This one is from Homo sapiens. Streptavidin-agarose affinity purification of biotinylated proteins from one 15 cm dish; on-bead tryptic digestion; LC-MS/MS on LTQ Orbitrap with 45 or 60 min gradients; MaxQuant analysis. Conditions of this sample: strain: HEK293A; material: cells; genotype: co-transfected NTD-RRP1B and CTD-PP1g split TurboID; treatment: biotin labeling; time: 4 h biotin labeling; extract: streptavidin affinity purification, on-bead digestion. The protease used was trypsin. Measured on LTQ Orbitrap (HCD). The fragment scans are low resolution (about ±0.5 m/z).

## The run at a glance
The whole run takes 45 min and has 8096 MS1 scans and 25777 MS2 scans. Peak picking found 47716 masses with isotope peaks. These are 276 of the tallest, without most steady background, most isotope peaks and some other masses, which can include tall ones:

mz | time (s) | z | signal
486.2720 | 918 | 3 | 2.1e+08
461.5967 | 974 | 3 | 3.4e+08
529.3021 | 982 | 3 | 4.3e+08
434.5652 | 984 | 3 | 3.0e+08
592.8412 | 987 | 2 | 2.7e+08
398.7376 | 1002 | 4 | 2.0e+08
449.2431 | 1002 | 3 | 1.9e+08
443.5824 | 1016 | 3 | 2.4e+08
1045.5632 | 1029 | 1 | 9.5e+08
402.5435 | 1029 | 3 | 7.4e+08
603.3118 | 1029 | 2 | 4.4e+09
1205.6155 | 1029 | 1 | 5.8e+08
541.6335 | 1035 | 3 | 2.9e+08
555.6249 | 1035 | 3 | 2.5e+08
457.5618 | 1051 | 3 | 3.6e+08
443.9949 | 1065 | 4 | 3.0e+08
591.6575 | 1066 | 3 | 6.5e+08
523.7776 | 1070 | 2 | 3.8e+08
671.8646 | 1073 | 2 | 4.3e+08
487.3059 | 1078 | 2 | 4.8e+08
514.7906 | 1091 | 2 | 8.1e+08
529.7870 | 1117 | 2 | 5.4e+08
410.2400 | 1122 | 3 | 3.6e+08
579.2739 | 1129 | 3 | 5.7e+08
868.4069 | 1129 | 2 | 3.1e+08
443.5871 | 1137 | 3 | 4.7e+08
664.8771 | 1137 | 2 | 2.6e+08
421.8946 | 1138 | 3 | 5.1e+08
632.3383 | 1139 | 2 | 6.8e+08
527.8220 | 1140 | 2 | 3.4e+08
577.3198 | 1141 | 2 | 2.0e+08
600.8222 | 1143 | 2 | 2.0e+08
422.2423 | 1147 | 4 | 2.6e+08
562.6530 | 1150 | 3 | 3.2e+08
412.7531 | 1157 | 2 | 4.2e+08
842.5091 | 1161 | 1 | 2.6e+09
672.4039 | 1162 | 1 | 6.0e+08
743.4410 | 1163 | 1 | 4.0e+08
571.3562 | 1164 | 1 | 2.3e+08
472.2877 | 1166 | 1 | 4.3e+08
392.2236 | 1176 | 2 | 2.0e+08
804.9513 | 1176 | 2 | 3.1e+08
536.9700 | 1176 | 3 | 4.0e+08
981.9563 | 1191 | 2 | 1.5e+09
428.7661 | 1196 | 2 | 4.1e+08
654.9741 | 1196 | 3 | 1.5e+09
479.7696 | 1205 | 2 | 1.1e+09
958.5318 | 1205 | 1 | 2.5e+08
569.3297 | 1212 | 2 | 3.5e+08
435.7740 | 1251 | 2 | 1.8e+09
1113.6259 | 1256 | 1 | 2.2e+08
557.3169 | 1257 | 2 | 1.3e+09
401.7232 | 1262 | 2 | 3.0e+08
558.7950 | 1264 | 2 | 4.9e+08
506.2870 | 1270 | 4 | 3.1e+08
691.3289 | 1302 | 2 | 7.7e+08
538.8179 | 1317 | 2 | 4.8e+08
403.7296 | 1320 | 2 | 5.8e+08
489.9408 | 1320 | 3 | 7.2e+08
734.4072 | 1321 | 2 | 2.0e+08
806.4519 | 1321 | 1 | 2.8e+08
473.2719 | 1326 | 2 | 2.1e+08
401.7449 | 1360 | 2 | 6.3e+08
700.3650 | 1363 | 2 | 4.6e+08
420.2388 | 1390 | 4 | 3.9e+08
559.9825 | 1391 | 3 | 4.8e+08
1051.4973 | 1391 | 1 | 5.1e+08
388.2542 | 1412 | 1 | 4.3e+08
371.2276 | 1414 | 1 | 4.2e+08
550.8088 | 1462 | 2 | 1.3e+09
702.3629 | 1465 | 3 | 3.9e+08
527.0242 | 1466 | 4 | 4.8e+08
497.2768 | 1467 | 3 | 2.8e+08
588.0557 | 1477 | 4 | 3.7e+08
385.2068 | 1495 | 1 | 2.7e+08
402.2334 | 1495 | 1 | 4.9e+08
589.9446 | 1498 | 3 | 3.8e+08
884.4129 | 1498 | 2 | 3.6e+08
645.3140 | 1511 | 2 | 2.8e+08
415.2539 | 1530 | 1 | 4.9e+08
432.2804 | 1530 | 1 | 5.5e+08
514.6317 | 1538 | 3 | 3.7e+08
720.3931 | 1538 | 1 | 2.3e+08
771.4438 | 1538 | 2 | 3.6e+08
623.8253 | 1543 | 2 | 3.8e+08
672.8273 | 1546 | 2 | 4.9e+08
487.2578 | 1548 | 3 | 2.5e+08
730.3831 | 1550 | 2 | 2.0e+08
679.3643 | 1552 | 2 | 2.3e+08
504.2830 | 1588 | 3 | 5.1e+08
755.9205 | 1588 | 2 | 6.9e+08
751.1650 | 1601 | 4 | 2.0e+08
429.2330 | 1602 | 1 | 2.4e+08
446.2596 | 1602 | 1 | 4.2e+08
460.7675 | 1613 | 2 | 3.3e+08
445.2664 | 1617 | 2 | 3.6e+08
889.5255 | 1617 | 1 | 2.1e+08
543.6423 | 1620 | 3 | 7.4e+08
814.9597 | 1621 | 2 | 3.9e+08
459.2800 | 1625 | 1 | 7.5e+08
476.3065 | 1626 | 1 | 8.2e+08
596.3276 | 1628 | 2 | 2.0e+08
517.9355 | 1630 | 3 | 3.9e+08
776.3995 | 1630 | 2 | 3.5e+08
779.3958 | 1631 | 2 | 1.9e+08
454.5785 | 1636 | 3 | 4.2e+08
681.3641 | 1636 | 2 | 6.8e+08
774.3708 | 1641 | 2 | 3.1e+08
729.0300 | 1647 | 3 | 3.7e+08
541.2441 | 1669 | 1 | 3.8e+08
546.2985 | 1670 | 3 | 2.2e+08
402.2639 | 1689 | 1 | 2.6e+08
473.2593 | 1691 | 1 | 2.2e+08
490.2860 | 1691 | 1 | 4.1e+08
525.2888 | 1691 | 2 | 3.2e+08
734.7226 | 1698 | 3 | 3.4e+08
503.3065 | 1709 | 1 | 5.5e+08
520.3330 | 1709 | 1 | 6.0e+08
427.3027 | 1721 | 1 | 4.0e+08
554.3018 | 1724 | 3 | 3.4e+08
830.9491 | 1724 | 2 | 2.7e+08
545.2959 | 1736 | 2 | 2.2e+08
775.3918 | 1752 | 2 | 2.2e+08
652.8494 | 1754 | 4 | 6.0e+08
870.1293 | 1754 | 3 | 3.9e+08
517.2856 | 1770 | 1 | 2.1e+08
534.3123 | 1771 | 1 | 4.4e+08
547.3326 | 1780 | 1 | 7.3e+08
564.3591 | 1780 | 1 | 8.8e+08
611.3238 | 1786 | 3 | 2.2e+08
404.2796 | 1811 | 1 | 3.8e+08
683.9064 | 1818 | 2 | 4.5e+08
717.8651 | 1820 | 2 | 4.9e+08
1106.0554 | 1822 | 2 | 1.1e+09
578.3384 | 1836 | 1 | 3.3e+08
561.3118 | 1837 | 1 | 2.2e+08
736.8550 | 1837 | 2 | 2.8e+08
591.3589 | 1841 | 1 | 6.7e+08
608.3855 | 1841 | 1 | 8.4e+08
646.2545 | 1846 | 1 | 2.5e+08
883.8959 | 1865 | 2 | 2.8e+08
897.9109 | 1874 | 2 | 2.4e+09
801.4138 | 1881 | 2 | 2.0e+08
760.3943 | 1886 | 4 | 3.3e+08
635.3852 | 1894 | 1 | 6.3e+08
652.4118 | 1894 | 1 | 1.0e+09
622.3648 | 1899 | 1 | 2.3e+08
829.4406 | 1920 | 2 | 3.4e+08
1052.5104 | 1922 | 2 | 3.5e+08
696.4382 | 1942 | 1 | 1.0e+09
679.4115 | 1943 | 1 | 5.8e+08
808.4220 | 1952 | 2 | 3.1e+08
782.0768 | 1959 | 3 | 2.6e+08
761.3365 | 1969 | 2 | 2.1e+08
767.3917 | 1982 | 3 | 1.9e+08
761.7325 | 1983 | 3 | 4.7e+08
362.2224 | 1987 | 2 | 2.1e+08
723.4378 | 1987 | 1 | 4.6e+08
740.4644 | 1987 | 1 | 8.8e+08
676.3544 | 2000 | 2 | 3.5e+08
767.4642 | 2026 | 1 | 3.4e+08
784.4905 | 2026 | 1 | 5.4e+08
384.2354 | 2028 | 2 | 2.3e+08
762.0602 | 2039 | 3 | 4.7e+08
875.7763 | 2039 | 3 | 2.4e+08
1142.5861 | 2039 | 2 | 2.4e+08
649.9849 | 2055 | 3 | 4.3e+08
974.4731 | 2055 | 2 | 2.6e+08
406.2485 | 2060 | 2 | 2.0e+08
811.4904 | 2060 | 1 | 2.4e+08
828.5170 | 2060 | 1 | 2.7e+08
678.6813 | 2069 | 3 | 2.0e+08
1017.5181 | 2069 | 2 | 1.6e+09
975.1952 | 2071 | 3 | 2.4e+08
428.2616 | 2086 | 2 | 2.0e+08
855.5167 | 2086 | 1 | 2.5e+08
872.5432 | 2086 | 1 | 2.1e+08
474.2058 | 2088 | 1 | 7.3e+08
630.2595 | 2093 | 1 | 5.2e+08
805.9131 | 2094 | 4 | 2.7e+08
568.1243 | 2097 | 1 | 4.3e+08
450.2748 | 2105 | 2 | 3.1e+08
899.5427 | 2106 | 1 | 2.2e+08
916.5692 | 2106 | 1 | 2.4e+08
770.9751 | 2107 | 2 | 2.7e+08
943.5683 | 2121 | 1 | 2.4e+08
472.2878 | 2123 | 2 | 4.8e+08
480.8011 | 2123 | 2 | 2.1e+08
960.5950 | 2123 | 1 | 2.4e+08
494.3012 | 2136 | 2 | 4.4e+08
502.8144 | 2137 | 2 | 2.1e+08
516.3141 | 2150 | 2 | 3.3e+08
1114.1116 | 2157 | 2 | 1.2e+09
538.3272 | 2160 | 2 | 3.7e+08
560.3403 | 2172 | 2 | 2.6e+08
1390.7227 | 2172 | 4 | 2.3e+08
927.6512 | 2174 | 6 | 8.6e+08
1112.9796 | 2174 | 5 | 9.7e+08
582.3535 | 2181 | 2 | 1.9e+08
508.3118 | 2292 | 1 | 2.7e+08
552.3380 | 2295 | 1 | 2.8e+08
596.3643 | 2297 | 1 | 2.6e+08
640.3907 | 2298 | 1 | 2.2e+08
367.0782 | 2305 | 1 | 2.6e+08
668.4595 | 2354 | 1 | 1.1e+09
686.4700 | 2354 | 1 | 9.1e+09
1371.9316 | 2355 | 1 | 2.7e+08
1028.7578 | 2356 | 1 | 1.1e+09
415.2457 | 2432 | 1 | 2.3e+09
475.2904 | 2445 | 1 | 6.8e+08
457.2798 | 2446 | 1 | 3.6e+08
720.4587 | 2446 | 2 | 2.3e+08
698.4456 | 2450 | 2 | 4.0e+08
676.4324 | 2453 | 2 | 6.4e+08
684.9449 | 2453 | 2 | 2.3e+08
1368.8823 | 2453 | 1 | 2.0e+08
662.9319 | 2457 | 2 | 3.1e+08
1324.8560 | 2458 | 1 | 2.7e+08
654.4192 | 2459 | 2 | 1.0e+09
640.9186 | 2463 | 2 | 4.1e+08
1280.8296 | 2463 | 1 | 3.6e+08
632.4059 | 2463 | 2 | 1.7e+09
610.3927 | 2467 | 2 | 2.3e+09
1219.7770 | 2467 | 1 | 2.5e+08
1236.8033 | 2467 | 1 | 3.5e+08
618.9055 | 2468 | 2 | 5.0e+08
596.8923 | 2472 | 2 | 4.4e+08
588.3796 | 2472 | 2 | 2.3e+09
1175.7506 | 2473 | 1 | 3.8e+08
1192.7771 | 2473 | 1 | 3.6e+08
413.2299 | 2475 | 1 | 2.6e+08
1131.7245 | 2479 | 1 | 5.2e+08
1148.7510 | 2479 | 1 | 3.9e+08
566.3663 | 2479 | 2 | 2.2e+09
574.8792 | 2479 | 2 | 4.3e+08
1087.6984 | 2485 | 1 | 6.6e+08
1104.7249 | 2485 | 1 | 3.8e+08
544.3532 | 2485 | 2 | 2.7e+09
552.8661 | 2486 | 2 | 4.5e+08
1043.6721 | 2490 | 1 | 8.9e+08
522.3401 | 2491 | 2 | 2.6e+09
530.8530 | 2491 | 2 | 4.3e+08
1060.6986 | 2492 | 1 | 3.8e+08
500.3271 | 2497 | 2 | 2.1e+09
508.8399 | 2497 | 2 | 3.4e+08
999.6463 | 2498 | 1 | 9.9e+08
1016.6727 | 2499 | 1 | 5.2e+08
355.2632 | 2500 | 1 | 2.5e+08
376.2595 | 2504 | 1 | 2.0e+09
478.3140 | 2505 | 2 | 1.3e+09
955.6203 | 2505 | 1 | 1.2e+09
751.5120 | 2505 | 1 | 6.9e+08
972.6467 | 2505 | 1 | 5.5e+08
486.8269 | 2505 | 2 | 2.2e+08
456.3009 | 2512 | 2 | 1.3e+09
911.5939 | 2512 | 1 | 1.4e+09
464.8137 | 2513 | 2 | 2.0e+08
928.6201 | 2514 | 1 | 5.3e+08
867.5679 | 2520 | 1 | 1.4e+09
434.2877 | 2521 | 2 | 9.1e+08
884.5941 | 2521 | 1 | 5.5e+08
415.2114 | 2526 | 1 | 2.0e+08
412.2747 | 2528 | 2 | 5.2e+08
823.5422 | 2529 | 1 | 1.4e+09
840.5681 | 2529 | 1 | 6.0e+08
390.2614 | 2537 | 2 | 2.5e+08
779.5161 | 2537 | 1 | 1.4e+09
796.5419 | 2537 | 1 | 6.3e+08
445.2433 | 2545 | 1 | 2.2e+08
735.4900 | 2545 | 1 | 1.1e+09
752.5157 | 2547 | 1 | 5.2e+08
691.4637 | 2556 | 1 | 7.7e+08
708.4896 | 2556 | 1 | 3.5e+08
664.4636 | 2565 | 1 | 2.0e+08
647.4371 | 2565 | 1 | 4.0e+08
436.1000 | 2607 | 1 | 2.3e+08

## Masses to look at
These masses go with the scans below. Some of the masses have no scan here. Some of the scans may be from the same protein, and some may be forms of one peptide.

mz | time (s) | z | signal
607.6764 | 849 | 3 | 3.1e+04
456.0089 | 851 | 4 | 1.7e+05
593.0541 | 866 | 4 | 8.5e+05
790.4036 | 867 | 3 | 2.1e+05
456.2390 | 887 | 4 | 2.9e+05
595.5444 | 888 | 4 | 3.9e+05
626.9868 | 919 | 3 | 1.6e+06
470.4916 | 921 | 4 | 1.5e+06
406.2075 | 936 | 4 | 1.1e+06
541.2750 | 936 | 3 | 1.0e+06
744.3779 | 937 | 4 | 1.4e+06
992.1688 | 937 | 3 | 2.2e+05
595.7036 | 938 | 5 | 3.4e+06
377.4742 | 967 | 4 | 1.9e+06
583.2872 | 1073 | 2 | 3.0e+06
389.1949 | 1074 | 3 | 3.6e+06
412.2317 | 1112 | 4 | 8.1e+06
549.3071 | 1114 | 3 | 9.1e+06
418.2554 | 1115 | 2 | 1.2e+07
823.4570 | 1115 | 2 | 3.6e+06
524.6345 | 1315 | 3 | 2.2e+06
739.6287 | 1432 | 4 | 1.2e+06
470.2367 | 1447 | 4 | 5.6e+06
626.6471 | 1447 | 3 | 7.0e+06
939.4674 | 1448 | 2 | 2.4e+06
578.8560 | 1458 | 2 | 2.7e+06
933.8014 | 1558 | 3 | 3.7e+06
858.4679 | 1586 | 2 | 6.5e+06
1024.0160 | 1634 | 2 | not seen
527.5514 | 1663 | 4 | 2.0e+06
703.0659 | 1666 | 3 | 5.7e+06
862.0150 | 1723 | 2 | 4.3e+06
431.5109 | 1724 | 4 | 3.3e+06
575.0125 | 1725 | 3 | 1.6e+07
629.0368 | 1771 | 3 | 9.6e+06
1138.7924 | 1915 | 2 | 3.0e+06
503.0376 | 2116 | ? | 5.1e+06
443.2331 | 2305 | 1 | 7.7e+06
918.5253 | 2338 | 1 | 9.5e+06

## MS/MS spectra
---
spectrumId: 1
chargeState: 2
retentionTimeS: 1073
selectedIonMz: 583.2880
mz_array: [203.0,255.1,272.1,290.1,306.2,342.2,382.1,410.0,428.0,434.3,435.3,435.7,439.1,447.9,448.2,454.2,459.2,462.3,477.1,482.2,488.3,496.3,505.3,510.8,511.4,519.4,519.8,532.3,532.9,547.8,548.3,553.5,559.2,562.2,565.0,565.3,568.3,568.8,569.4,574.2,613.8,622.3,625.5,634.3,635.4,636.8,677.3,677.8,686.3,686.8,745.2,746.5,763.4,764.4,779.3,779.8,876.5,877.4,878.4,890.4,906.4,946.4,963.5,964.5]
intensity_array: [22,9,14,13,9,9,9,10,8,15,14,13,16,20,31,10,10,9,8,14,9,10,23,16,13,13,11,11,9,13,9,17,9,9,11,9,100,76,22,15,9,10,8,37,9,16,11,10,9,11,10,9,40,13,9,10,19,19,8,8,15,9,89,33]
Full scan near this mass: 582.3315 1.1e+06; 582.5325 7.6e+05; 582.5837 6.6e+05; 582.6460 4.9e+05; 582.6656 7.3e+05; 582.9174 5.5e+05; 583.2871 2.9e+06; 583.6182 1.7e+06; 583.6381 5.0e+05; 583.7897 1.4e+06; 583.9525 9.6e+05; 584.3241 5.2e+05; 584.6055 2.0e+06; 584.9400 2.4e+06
Peak assignments:
306.2  y2
434.3  y3
505.3  y4
634.3  y5
763.4  y6
876.5  y7
963.5  y8
482.2  y8²⁺
547.8  y9²⁺
203.0  b2
290.1  b3
532.3  b5
488.3  y4-NH3
272.1  b3-H2O
574.2  p-H2O²⁺
635.4  y5 iso1
764.4  y6 iso1
964.5  y8 iso1
Possible identities:
1) AMSLEEAKMR [secure]
Source protein: U3 small nucleolar RNA-associated protein 14 homolog A (UTP14A, Q9BVJ6)

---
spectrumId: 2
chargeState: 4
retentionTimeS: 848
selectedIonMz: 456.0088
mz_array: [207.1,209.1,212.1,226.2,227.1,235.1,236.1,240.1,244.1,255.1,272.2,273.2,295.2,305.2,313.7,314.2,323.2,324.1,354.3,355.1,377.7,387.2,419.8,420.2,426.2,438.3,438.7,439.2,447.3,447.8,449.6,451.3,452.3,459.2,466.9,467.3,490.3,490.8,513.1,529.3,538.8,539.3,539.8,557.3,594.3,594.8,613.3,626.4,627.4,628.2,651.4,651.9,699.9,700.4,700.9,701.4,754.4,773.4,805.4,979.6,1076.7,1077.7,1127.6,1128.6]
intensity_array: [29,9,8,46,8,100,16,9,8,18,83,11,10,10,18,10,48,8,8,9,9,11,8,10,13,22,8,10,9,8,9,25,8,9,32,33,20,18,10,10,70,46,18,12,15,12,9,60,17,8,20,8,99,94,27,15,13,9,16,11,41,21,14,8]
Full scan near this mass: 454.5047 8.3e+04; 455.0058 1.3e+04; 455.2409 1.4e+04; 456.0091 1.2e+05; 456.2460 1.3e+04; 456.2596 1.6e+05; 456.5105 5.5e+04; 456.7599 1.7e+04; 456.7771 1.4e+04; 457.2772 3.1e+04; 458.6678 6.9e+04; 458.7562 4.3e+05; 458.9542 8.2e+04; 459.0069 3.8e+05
Peak assignments:
272.2  y2
529.3  y4
626.4  y5
313.7  y5²⁺
754.4  y6
377.7  y6²⁺
979.6  y8
490.3  y8²⁺
1076.7  y9
538.8  y9²⁺
651.4  y11²⁺
699.9  y12²⁺
467.3  y12³⁺
212.1  b4²⁺
255.1  y2-NH3
627.4  y5 iso1
1077.7  y9 iso1
Possible identities:
1) STPHPPQPPKKPKEPR [secure]
Source protein: Coiled-coil domain-containing protein 8 (CCDC8, Q9H0W5)

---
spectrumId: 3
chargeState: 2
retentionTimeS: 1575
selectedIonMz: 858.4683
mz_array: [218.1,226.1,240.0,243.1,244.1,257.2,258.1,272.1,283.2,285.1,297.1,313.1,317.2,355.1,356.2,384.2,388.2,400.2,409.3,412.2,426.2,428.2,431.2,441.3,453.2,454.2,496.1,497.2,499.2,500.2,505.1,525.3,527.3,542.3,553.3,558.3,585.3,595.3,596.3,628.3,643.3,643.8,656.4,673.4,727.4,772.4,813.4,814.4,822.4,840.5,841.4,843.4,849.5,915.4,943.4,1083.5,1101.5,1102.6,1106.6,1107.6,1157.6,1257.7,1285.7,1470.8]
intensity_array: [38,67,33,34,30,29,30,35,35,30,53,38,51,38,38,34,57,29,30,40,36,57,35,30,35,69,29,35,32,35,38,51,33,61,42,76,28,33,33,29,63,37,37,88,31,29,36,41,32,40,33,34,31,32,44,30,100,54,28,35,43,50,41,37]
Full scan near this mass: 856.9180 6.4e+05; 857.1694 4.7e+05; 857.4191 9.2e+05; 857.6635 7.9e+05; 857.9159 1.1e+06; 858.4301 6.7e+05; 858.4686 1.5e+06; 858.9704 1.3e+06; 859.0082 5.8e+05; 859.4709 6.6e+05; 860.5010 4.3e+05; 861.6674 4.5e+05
Peak assignments:
218.1  y2
431.2  y5
1102.6  y12
814.4  b8
943.4  b9
1101.5  b11
1285.7  b13
426.2  b4-H2O
596.3  b6-H2O
1083.5  b11-H2O
628.3  y14-H2O²⁺ or y14-NH3²⁺
849.5  p-H2O²⁺
Possible identities:
1) EGTRVASIETGLAAAAAK [probable]
Source protein: Histone lysine demethylase PHF8 (PHF8, Q9UPP1) (or a close relative)

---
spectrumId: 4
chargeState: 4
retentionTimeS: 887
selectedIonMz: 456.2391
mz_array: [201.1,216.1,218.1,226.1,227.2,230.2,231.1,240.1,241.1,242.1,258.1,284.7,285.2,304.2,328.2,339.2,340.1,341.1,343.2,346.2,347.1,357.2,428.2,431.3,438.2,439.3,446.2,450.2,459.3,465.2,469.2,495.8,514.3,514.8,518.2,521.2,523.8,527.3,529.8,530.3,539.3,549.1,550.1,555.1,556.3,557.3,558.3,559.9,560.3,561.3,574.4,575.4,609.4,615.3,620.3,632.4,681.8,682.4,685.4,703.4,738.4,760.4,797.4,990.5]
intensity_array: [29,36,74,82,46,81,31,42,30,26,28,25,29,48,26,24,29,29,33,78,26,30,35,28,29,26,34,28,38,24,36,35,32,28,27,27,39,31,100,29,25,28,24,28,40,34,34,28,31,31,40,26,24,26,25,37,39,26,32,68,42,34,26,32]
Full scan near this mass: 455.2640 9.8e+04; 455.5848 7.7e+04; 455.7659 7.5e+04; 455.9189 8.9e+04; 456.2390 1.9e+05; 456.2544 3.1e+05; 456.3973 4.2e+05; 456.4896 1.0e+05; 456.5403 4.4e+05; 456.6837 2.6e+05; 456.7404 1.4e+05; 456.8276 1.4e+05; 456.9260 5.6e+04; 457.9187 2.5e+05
Peak assignments:
304.2  y2
561.3  y4
632.4  y5
760.4  y6
990.5  y8
495.8  y8²⁺
560.3  y9²⁺
681.8  y11²⁺
738.4  y12²⁺
201.1  b2-H2O
615.3  y5-NH3 or y10-H2O²⁺
Possible identities:
1) FAQIDEKTEKAKEER [secure]
Source protein: Inner centromere protein (INCENP, Q9NQS7)

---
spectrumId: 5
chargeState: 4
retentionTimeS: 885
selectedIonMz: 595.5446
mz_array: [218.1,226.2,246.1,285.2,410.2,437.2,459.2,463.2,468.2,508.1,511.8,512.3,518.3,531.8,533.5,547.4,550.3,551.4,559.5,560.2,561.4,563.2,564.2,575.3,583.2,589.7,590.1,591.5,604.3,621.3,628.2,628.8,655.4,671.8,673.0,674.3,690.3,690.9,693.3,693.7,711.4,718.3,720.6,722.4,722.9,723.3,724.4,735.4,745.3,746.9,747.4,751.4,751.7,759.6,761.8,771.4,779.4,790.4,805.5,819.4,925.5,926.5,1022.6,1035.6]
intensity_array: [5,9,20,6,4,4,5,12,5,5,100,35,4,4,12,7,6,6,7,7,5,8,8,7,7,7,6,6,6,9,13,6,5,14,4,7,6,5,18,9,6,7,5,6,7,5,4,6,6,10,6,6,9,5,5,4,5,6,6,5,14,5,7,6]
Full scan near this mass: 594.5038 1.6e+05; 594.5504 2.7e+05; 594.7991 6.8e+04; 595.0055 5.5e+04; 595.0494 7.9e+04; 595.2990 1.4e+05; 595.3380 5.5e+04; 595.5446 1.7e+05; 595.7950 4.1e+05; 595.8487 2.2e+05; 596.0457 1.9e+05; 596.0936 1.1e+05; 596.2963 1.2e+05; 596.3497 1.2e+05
Peak assignments:
246.1  y2
819.4  y7
1035.6  y9
628.2  y11²⁺
671.8  y12²⁺
722.4  y13²⁺
779.4  y14²⁺
226.2  b2
437.2  b4
550.3  b5
621.3  b6
735.4  b7
563.2  b11²⁺
Possible identities:
1) KPNPLANSNTSGYSESKKDDAR [secure]
Source protein: E3 ubiquitin-protein ligase TRIP12 (TRIP12, Q14669)

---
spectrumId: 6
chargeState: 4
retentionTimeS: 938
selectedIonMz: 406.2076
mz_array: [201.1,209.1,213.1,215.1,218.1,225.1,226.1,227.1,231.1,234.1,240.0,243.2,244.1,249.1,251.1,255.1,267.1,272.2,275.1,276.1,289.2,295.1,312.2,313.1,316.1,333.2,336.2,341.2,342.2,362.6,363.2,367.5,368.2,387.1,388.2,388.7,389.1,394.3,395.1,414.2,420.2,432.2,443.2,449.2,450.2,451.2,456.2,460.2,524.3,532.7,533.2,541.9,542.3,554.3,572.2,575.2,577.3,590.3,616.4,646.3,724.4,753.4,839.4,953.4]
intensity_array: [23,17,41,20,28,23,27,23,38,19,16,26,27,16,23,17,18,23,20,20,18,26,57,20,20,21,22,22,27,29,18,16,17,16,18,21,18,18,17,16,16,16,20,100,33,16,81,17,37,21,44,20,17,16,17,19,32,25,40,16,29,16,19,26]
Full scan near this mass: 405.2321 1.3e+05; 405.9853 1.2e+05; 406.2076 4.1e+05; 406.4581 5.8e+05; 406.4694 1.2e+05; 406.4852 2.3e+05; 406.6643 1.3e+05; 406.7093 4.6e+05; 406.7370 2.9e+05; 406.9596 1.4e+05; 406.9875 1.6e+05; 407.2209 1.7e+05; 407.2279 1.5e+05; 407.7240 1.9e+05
Peak assignments:
312.2  y2
449.2  y3
577.3  y4
289.2  y4²⁺
724.4  y5
839.4  y6
420.2  y6²⁺
953.4  y7
541.9  y8²⁺
590.3  y9²⁺
213.1  b2
342.2  b3
443.2  b4
295.1  y2-NH3
432.2  y3-NH3
450.2  y3 iso1
Possible identities:
1) VIETPENDFKHHR [secure]
Source protein: Nuclear speckle splicing regulatory protein 1 (NSRP1, Q9H0G5)

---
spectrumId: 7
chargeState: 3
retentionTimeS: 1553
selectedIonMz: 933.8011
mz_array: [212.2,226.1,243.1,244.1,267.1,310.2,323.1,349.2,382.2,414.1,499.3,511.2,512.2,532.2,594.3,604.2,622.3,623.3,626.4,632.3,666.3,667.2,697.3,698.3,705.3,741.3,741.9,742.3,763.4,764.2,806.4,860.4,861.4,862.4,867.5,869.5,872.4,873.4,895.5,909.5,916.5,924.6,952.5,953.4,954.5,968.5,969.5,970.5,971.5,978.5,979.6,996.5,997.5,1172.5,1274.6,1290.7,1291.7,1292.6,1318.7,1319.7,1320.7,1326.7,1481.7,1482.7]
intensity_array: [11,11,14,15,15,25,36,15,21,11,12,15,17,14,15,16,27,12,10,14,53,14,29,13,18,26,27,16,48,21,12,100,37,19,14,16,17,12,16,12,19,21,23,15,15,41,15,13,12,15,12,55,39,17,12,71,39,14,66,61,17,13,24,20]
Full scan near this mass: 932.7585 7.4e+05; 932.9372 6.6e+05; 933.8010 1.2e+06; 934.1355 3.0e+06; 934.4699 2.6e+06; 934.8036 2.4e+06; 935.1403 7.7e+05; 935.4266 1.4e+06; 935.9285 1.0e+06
Peak assignments:
512.2  y4
666.3  y6
763.4  y7
382.2  y7²⁺
860.4  y8
1172.5  y11
1481.7  y14
741.3  y14²⁺
499.3  b5
697.3  b7
349.2  b7²⁺
895.5  b9
996.5  b10
1318.7  b13
267.1  y2-NH3
978.5  b10-H2O
867.5  a9
968.5  a10
667.2  y6 iso1
698.3  b7 iso1
764.2  y7 iso1
861.4  y8 iso1
979.6  b10-H2O iso1
997.5  b10 iso1
1319.7  b13 iso1
1482.7  y14 iso1
Possible identities:
1) RATLGPTPTTPPQPPDPSQPPPGPMQH [probable]
Source protein: E3 ubiquitin-protein ligase PPP1R11 (PPP1R11, O60927)

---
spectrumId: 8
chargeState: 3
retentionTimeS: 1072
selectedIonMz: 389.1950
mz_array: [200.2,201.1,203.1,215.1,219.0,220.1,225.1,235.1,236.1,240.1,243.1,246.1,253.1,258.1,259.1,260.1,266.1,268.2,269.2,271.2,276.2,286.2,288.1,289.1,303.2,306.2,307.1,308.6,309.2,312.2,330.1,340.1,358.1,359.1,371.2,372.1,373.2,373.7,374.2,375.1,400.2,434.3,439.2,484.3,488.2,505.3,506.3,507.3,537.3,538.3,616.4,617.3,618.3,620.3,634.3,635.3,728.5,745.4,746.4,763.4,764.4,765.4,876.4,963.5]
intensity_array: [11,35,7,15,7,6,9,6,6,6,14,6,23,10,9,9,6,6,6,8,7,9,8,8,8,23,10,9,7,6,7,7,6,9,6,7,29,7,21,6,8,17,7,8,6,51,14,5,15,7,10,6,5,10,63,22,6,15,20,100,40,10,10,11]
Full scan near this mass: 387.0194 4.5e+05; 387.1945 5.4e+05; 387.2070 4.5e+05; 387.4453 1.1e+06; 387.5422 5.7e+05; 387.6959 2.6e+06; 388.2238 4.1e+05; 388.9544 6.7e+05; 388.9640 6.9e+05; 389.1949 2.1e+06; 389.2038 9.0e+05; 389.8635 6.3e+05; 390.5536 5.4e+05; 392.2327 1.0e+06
Same neutral mass as scan 1, at another charge and at about the same time. Shared peaks include scan 1's b2, y2, y3, y4, y5, y6, y7 and y8.
Peak assignments:
306.2  y2
434.3  y3
505.3  y4
253.1  y4²⁺
634.3  y5
763.4  y6
876.4  y7
963.5  y8
203.1  b2
288.1  y2-H2O
289.1  y2-NH3
308.6  y5-H2O²⁺
745.4  y6-H2O
746.4  y6-NH3
373.2  y6-H2O²⁺
506.3  y4 iso1
635.3  y5 iso1
764.4  y6 iso1
Possible identities:
1) AMSLEEAKMR [secure]
Source protein: U3 small nucleolar RNA-associated protein 14 homolog A (UTP14A, Q9BVJ6)

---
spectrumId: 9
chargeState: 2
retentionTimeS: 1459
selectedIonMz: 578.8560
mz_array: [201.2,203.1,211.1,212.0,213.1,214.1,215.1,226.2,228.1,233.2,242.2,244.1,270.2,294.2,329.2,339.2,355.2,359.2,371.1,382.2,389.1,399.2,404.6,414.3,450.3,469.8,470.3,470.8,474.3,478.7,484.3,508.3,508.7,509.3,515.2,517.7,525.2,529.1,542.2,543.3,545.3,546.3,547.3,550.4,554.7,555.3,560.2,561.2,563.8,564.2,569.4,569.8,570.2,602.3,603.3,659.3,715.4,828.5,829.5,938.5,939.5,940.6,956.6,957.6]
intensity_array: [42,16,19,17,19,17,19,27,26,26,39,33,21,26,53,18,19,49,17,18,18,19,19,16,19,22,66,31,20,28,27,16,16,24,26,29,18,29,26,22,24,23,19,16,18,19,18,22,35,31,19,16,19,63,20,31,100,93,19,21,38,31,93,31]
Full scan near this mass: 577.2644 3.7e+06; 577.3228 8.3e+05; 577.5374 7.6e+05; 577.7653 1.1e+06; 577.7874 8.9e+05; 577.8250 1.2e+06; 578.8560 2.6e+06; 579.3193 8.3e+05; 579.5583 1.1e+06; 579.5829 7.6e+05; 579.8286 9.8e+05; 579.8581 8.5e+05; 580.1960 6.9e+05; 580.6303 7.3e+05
Peak assignments:
359.2  y3
474.3  y4
602.3  y5
715.4  y6
828.5  y7
956.6  y8
201.2  b2
329.2  b3
555.3  b5
228.1  y2-H2O
414.3  a4
569.8  p-H2O²⁺
603.3  y5 iso1
829.5  y7 iso1
957.6  y8 iso1
Possible identities:
1) TVQLIKDLAR [secure]
Source protein: Histone lysine demethylase PHF8 (PHF8, Q9UPP1)

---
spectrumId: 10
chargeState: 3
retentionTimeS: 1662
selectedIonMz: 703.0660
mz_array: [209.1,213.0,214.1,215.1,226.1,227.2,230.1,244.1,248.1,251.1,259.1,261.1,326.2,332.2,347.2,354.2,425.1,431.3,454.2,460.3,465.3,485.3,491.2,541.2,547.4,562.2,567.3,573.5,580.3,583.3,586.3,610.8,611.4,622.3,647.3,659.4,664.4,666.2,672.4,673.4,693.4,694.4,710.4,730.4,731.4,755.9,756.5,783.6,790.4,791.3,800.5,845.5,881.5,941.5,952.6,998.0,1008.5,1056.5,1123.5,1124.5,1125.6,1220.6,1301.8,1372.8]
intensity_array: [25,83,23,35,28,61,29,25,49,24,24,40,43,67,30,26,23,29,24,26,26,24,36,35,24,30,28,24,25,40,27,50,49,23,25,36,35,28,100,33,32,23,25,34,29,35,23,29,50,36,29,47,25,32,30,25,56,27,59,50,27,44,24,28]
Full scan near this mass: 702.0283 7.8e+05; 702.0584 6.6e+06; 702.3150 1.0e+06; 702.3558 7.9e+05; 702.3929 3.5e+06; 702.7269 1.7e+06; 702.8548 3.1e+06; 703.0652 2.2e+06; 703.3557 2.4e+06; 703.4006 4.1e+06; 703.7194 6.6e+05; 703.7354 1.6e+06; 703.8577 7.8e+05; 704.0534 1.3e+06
Peak assignments:
248.1  y2
347.2  y3
460.3  y4
672.4  y6
800.5  y7
586.3  y10²⁺
1301.8  y11
1372.8  y12
755.9  y13²⁺
941.5  y16²⁺
998.0  y17²⁺
227.2  b2
485.3  b4
881.5  b15²⁺
230.1  y2-H2O
209.1  b2-H2O
580.3  b5-H2O
673.4  y6 iso1
Possible identities:
1) LLEEIHAMKELKPDIVTK [secure]
Source protein: Serum response factor-binding protein 1 (SRFBP1, Q8NEF9)

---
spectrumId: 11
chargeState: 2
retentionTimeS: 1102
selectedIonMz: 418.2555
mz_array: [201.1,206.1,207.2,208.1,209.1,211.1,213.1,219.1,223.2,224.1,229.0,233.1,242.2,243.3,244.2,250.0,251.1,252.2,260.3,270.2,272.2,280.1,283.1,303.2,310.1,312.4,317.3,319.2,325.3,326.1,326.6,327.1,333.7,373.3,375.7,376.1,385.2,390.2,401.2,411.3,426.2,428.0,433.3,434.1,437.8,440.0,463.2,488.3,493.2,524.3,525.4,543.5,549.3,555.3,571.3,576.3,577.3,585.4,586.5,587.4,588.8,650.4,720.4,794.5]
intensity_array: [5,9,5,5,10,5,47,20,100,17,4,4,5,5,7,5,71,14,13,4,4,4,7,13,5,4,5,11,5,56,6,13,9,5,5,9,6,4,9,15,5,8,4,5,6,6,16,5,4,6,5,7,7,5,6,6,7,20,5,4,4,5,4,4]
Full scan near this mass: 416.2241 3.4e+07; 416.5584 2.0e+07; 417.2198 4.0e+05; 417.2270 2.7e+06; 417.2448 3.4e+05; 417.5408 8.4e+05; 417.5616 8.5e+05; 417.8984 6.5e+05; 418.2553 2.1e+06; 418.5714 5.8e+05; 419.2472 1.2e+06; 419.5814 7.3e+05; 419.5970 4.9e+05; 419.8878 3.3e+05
Peak assignments: none
Possible identities: not identified

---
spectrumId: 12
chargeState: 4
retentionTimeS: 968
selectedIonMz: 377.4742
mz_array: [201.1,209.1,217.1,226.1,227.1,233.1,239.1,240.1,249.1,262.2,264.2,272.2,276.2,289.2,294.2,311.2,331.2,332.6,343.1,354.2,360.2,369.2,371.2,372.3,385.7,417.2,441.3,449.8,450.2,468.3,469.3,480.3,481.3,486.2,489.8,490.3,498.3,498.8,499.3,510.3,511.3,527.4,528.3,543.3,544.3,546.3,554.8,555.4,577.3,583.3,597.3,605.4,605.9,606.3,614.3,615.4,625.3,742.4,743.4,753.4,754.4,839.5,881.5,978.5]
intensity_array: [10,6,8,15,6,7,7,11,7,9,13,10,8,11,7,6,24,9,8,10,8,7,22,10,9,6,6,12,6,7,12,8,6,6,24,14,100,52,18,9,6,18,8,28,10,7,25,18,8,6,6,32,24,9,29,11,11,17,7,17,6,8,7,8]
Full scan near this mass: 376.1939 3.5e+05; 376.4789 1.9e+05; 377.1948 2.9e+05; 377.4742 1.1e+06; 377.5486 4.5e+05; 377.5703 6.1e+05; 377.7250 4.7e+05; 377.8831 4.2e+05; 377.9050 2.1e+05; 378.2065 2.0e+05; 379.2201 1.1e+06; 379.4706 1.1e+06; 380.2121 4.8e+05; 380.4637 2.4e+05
Peak assignments:
371.2  y3
527.4  y4
264.2  y4²⁺
385.7  y6²⁺
449.8  y7²⁺
498.3  y8²⁺
554.8  y9²⁺
605.4  y10²⁺
201.1  b2
369.2  b7²⁺
354.2  y3-NH3
510.3  y4-NH3
625.3  y5-NH3
881.5  y7-NH3
978.5  y8-NH3
360.2  b7-H2O²⁺
528.3  y4 iso1
Possible identities:
1) VTPTLPKQDRPVR [secure]
Source protein: Histone lysine demethylase PHF8 (PHF8, Q9UPP1)

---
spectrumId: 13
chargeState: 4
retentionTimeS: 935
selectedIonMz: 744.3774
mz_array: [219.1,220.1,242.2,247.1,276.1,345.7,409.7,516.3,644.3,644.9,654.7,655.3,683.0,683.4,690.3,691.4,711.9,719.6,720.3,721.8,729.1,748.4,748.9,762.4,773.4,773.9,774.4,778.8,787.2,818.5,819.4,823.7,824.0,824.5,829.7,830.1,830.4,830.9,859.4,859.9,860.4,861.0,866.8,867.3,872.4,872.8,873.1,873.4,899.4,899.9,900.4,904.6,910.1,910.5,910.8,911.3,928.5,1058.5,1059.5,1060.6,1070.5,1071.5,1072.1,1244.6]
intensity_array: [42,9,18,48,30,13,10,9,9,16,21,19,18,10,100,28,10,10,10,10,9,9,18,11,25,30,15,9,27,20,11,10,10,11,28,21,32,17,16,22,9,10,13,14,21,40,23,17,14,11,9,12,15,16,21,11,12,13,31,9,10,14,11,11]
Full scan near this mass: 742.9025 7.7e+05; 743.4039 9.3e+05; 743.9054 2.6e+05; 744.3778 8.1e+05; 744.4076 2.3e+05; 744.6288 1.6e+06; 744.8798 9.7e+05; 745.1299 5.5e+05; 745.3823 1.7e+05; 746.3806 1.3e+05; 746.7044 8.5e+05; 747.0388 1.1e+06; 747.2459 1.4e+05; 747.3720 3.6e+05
Peak assignments:
276.1  y2
690.3  y6
345.7  y6²⁺
818.5  y7
409.7  y7²⁺
1059.5  y9
644.9  y11²⁺
773.9  y13²⁺
859.9  y15²⁺
1071.5  y19²⁺
1244.6  y22²⁺
872.8  y23³⁺
247.1  b2
219.1  a2
691.4  y6 iso1
819.4  y7 iso1
1060.6  y9 iso1
Possible identities:
1) VFLKEDTGETHGDTRNDKIKPSTETR [secure]
Source protein: Serum response factor-binding protein 1 (SRFBP1, Q8NEF9)

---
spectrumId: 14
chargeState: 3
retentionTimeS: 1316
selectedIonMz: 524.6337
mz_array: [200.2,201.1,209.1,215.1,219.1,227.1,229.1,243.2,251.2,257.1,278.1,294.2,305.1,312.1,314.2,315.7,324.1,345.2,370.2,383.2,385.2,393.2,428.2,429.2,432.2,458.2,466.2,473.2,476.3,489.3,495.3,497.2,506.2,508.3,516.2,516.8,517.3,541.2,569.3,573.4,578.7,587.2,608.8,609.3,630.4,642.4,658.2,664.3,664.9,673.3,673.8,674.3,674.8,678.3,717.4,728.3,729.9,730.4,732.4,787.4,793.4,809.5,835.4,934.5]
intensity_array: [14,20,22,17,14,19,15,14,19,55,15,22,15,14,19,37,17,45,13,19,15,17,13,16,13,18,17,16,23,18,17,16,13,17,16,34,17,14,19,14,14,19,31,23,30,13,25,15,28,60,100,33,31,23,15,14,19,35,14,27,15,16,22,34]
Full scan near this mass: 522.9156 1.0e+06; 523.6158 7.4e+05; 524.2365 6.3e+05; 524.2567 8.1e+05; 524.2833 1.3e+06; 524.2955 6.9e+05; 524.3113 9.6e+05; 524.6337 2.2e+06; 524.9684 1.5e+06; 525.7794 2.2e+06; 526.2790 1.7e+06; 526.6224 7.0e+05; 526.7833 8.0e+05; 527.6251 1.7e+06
Peak assignments:
630.4  y5
473.2  y8²⁺
516.8  y9²⁺
345.2  y9³⁺
608.8  y11²⁺
673.8  y12²⁺
730.4  y13²⁺
227.1  b2
728.3  y6-NH3
209.1  b2-H2O
314.2  y2-NH3 or b6²⁺
573.4  y4 or y10²⁺
Possible identities:
1) LLEAISSLDGKNRR [secure]
Source protein: U3 small nucleolar RNA-associated protein 14 homolog A (UTP14A, Q9BVJ6)

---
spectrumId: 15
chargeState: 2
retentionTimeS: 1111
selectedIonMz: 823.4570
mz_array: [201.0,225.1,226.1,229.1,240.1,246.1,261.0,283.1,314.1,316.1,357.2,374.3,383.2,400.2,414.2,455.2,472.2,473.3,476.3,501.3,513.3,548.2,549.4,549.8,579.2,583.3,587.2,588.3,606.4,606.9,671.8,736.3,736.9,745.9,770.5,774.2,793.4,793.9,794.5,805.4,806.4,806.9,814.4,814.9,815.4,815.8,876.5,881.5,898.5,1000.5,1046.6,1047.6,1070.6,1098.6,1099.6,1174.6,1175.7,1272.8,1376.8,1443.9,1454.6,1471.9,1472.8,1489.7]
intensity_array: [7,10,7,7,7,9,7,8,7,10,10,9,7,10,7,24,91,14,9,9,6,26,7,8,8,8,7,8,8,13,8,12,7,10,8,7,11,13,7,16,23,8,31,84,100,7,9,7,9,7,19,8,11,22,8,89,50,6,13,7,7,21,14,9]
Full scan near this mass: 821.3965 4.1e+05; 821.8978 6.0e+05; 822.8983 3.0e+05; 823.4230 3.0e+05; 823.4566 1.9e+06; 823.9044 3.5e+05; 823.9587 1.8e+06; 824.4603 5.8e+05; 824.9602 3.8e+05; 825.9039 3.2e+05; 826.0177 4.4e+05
Peak assignments:
548.2  y4
876.5  y7
1046.6  y9
1174.6  y10
1376.8  y12
1489.7  y13
357.2  b3
472.2  b4
770.5  b7
898.5  b8
1098.6  b10
549.8  b10²⁺
606.4  b11²⁺
671.8  b12²⁺
1471.9  b13
1272.8  y11-NH3
455.2  b4-NH3
583.3  b5-NH3
881.5  b8-NH3
1454.6  b13-NH3
1070.6  a10
1443.9  a13
736.3  b13²⁺ or y13-H2O²⁺
814.4  p-H2O²⁺
815.4  p-NH3²⁺
473.3  b4 iso1
1047.6  y9 iso1
1099.6  b10 iso1
1175.7  y10 iso1
Possible identities:
1) RLSDKGLKAELMER [secure]
Source protein: Heterogeneous nuclear ribonucleoprotein U (HNRNPU, Q00839)

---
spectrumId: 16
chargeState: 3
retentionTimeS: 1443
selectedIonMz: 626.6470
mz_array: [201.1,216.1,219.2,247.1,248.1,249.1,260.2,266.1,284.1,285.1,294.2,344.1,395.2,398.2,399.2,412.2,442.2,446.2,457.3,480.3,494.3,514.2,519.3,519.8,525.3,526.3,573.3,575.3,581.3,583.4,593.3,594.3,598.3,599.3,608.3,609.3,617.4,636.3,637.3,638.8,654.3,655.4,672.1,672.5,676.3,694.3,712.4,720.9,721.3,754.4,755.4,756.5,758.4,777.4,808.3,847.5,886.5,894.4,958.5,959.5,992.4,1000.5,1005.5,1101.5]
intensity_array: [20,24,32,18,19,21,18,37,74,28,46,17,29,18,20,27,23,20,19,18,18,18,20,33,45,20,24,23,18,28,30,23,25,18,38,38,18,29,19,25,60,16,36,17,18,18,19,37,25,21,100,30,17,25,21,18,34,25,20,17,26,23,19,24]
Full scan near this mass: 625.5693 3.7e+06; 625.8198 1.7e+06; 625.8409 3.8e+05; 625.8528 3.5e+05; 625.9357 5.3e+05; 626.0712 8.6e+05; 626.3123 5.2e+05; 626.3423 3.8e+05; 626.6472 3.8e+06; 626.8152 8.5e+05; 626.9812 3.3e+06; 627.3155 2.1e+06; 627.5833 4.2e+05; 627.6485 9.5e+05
Peak assignments:
284.1  y2
412.2  y3
525.3  y4
654.3  y5
755.4  y6
886.5  y7
1000.5  y8
1101.5  y9
847.5  y14²⁺
442.2  b4
573.3  b5
777.4  b7
992.4  b9
266.1  y2-H2O
395.2  y3-NH3
636.3  y5-H2O
526.3  y4 iso1
655.4  y5 iso1
756.5  y6 iso1
Possible identities:
1) AIKEMGFTNMTEIQHK [secure]
Source protein: ATP-dependent RNA helicase DDX18 (DDX18, Q9NVP1)

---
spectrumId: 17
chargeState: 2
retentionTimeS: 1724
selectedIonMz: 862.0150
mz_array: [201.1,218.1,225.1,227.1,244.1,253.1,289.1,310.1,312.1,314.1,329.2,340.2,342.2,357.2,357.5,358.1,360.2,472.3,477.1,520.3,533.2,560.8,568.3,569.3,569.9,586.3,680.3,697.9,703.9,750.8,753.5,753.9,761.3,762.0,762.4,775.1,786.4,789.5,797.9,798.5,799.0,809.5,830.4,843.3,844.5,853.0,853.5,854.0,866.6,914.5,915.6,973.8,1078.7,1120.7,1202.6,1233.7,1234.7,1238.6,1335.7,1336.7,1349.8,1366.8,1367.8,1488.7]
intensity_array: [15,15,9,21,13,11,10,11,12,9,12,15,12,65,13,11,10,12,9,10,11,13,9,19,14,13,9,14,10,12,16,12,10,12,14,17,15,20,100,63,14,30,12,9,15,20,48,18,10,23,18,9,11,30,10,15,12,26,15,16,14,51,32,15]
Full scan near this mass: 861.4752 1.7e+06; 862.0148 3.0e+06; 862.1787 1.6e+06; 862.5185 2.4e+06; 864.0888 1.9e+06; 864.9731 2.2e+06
Peak assignments:
218.1  y2
289.1  y3
360.2  y4
586.3  y6
914.5  y9
1366.8  y13
762.0  y14²⁺
201.1  b2
357.2  b3
680.3  b6
809.5  b7
866.6  b8
342.2  y4-H2O
568.3  y6-H2O
1349.8  y13-NH3
340.2  b3-NH3
1120.7  b10-NH3
1233.7  b11-NH3
329.2  a3
569.3  y6-NH3 or b10²⁺
853.0  p-H2O²⁺
1234.7  b11-NH3 iso1
1367.8  y13 iso1
Possible identities:
1) SIRPLLEGRDLLAAAK [secure]
Source protein: ATP-dependent RNA helicase DDX18 (DDX18, Q9NVP1)

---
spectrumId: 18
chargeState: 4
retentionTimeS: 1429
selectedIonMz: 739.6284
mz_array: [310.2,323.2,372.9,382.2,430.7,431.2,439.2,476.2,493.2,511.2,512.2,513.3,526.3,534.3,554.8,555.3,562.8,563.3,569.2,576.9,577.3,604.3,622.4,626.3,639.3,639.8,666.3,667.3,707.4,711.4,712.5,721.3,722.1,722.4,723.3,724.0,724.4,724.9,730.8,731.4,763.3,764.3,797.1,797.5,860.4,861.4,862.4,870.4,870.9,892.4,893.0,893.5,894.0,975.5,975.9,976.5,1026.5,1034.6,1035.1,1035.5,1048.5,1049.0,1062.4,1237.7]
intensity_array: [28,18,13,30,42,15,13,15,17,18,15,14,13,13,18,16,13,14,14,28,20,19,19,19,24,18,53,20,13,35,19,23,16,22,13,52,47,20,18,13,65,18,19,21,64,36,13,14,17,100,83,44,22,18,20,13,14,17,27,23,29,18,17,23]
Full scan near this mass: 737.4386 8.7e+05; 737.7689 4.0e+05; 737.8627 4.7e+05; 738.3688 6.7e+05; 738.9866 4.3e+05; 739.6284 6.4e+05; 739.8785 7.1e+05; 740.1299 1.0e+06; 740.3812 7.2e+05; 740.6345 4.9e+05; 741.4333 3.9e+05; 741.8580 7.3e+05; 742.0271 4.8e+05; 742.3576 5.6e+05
Against scan 7, the neutral mass is about 156.10 Da heavier. Recurring here: that scan's y6, y7, y7²⁺ and y8.
Peak assignments:
569.2  y5
666.3  y6
763.3  y7
382.2  y7²⁺
860.4  y8
430.7  y8²⁺
526.3  b10²⁺
576.9  b11²⁺
892.4  b17²⁺
1048.5  b20²⁺
1034.6  b10-NH3
667.3  y6 iso1
764.3  y7 iso1
861.4  y8 iso1
Possible identities:
1) RRATLGPTPTTPPQPPDPSQPPPGPMQH [probable]
Source protein: E3 ubiquitin-protein ligase PPP1R11 (PPP1R11, O60927)

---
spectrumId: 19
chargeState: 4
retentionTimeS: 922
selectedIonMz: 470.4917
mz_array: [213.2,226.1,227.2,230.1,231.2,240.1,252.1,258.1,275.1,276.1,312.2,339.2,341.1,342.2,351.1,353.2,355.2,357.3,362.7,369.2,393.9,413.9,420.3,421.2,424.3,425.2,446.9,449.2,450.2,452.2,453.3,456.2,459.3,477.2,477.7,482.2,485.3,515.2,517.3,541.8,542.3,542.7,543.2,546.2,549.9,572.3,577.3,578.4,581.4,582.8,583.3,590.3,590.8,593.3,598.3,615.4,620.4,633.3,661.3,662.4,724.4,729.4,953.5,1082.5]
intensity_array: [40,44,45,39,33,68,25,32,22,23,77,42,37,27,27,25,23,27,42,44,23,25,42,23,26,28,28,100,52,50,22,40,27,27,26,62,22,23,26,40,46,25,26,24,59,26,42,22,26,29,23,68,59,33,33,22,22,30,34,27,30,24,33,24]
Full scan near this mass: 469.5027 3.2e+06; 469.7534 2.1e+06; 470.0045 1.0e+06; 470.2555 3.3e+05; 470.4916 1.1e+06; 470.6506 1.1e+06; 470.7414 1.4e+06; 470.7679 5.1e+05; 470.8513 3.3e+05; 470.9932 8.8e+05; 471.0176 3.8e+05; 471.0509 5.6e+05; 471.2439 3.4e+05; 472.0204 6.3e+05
Relative to scan 6, the neutral mass is about 257.14 Da heavier. Recurring here: scan 6's y2, y3, y4, y5, y6²⁺, y7, y8²⁺ and y9²⁺.
Peak assignments:
312.2  y2
449.2  y3
577.3  y4
724.4  y5
362.7  y5²⁺
420.3  y6²⁺
953.5  y7
477.2  y7²⁺
1082.5  y8
541.8  y8²⁺
590.3  y9²⁺
258.1  b2
357.3  b3
240.1  b2-H2O
230.1  a2
581.4  b5-H2O or y9-H2O²⁺
Possible identities:
1) EKVIETPENDFKHHR [secure]
Source protein: Nuclear speckle splicing regulatory protein 1 (NSRP1, Q9H0G5)

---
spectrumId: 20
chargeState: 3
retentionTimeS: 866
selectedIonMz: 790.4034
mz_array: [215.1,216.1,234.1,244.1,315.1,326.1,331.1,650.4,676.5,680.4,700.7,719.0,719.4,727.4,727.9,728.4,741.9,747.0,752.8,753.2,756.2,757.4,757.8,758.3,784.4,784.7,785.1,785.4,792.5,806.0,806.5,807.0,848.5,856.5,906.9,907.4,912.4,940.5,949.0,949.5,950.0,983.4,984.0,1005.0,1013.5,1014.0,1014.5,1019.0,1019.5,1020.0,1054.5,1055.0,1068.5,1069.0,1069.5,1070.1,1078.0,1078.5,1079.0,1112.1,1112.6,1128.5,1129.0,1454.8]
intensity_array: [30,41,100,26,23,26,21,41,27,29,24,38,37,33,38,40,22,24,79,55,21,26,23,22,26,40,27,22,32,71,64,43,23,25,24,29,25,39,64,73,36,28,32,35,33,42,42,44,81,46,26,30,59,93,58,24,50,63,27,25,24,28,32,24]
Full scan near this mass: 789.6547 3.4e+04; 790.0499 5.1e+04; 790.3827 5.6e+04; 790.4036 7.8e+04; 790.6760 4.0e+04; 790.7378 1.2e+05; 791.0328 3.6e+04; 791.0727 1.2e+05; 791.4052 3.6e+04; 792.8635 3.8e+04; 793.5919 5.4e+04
Peak assignments:
234.1  y2
727.4  y7
1454.8  y13
728.4  y13²⁺
856.5  y15²⁺
949.5  y17²⁺
1014.0  y18²⁺
1078.5  y19²⁺
1129.0  y20²⁺
752.8  y20³⁺
215.1  b2
984.0  b17²⁺
1019.0  b18²⁺
1068.5  b19²⁺
1112.1  b20²⁺
741.9  b20³⁺
315.1  y3-H2O
326.1  b3-H2O
719.0  y19³⁺ or y13-H2O²⁺
784.7  p-H2O³⁺
Possible identities:
1) LTEEGQEKGKEQERPPEAVSK [secure]
Source protein: Nuclear speckle splicing regulatory protein 1 (NSRP1, Q9H0G5)

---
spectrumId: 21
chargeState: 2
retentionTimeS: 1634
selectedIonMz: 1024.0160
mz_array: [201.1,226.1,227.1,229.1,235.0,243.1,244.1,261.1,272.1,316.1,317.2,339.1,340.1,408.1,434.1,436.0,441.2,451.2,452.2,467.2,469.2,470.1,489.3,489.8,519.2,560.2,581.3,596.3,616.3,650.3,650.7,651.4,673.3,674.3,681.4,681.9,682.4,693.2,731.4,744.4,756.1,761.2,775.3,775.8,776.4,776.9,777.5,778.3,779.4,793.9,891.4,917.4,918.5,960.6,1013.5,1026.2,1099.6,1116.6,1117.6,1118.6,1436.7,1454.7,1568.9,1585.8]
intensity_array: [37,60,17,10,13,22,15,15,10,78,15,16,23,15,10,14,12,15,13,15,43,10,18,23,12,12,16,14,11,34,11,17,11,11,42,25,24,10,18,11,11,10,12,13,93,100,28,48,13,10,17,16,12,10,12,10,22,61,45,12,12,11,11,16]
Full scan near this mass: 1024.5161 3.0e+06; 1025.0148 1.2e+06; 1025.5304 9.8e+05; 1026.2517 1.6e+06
Peak assignments:
261.1  y2
408.1  y3
650.3  y5
778.3  y6
891.4  y7
1116.6  y9
744.4  y12²⁺
201.1  b2
316.1  b3
560.2  b5
243.1  y2-H2O
519.2  y4-NH3
779.4  y6 iso1
1117.6  y9 iso1
Possible identities:
1) SLDFPQNEPQIKNQFNK [secure]
Source protein: Serum response factor-binding protein 1 (SRFBP1, Q8NEF9)

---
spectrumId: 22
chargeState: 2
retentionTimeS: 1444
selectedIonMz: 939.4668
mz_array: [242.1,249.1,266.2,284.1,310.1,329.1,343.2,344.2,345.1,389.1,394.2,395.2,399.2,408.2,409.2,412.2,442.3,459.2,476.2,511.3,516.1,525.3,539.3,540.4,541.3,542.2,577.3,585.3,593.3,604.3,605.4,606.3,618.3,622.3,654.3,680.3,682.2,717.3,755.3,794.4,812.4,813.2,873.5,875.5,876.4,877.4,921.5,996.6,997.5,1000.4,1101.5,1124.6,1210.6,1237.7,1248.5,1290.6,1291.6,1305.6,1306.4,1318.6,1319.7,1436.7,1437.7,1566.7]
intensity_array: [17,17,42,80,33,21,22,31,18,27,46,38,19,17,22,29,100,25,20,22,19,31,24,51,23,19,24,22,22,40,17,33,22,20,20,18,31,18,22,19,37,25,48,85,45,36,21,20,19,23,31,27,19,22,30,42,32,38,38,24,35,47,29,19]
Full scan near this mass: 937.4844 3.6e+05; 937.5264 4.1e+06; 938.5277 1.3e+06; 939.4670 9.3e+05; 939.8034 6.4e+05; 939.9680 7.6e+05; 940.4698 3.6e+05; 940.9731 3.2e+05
Same neutral mass as scan 16, in a different charge state and at about the same time. Recurring here: that scan's b4, y2, y3, y4, y5, y6, y8 and y9.
Peak assignments:
284.1  y2
412.2  y3
525.3  y4
654.3  y5
755.3  y6
1000.4  y8
1101.5  y9
1248.5  y10
1305.6  y11
1436.7  y12
442.3  b4
266.2  y2-H2O
394.2  y3-H2O
1566.7  a14
1306.4  y11 iso1
1437.7  y12 iso1
Possible identities:
1) AIKEMGFTNMTEIQHK [secure]
Source protein: ATP-dependent RNA helicase DDX18 (DDX18, Q9NVP1)

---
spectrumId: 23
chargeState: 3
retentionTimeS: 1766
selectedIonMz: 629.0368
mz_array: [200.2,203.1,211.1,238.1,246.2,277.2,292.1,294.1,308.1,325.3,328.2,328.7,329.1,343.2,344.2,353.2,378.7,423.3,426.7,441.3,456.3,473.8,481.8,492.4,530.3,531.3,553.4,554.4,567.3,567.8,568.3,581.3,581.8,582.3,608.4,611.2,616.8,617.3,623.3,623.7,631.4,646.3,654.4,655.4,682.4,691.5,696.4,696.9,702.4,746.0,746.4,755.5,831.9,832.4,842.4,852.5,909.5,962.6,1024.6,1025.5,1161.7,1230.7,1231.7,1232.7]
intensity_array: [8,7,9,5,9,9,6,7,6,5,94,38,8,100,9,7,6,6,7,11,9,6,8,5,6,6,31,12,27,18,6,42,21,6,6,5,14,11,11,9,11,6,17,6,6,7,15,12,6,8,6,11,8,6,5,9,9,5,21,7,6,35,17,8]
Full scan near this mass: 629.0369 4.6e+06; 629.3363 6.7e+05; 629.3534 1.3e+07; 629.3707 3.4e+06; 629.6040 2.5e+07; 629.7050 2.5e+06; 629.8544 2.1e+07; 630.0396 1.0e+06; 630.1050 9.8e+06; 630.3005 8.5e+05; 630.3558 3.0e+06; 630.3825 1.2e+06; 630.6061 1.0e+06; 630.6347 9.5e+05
Peak assignments: none
Possible identities: unknown

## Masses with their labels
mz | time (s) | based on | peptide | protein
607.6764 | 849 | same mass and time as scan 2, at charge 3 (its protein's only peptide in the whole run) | STPHPPQPPKKPKEPR | CCDC8 (rests on one peptide)
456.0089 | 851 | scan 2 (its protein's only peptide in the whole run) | STPHPPQPPKKPKEPR | CCDC8 (rests on one peptide)
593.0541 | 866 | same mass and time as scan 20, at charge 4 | LTEEGQEKGKEQERPPEAVSK | NSRP1
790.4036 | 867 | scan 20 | LTEEGQEKGKEQERPPEAVSK | NSRP1
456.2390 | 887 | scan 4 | FAQIDEKTEKAKEER | INCENP
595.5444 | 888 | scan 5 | KPNPLANSNTSGYSESKKDDAR | TRIP12
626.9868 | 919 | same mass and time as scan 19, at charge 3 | EKVIETPENDFKHHR | NSRP1
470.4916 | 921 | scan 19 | EKVIETPENDFKHHR | NSRP1
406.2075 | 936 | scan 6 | VIETPENDFKHHR | NSRP1
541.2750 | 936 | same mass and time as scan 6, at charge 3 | VIETPENDFKHHR | NSRP1
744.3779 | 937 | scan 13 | VFLKEDTGETHGDTRNDKIKPSTETR | SRFBP1
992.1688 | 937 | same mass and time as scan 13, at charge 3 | VFLKEDTGETHGDTRNDKIKPSTETR | SRFBP1
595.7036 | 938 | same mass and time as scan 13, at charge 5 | VFLKEDTGETHGDTRNDKIKPSTETR | SRFBP1
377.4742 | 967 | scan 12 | VTPTLPKQDRPVR | PHF8
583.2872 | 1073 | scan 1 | AMSLEEAKMR | UTP14A
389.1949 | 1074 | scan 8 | AMSLEEAKMR | UTP14A
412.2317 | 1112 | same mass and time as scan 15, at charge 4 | RLSDKGLKAELMER | HNRNPU
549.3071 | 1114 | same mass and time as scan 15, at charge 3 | RLSDKGLKAELMER | HNRNPU
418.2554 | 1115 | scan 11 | unassigned | -
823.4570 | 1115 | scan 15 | RLSDKGLKAELMER | HNRNPU
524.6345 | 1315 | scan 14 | LLEAISSLDGKNRR | UTP14A
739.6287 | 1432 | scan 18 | RRATLGPTPTTPPQPPDPSQPPPGPMQH | PPP1R11
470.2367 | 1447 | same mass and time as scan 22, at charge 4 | AIKEMGFTNMTEIQHK | DDX18
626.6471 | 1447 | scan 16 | AIKEMGFTNMTEIQHK | DDX18
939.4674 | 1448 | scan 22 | AIKEMGFTNMTEIQHK | DDX18
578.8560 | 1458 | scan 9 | TVQLIKDLAR | PHF8
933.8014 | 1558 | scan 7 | RATLGPTPTTPPQPPDPSQPPPGPMQH | PPP1R11
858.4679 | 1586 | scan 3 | EGTRVASIETGLAAAAAK | PHF8 (or a close relative)
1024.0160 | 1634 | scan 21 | SLDFPQNEPQIKNQFNK | SRFBP1
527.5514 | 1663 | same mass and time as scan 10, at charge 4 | LLEEIHAMKELKPDIVTK | SRFBP1
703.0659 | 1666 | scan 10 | LLEEIHAMKELKPDIVTK | SRFBP1
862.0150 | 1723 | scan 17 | SIRPLLEGRDLLAAAK | DDX18
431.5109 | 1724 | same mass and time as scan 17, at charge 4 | SIRPLLEGRDLLAAAK | DDX18
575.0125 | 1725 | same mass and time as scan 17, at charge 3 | SIRPLLEGRDLLAAAK | DDX18
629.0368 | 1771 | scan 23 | unassigned | -
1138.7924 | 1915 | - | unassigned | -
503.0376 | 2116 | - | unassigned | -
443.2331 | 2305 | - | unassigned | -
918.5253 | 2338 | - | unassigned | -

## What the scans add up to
- Scans 1, 8 and 14: 2 peptides of U3 small nucleolar RNA-associated protein 14 homolog A (UTP14A, Q9BVJ6). These scans cover residues 46-59 and 214-223 of its 771 residues.
- Scans 3, 9 and 12: 3 peptides of Histone lysine demethylase PHF8 (PHF8, Q9UPP1). These scans cover residues 462-471 and 885-915 of its 1060 residues. 1 of the peptides could also come from a close relative.
- Scans 6, 19 and 20: 3 peptides of Nuclear speckle splicing regulatory protein 1 (NSRP1, Q9H0G5). These scans cover residues 270-284 and 502-522 of its 558 residues.
- Scans 7 and 18: 2 peptides of E3 ubiquitin-protein ligase PPP1R11 (PPP1R11, O60927). These scans cover residues 99-126 of its 126 residues.
- Scans 10, 13 and 21: 3 peptides of Serum response factor-binding protein 1 (SRFBP1, Q8NEF9). These scans cover residues 58-75, 313-338 and 367-383 of its 429 residues.
- Scans 16, 17 and 22: 2 peptides of ATP-dependent RNA helicase DDX18 (DDX18, Q9NVP1). These scans cover residues 193-224 of its 670 residues.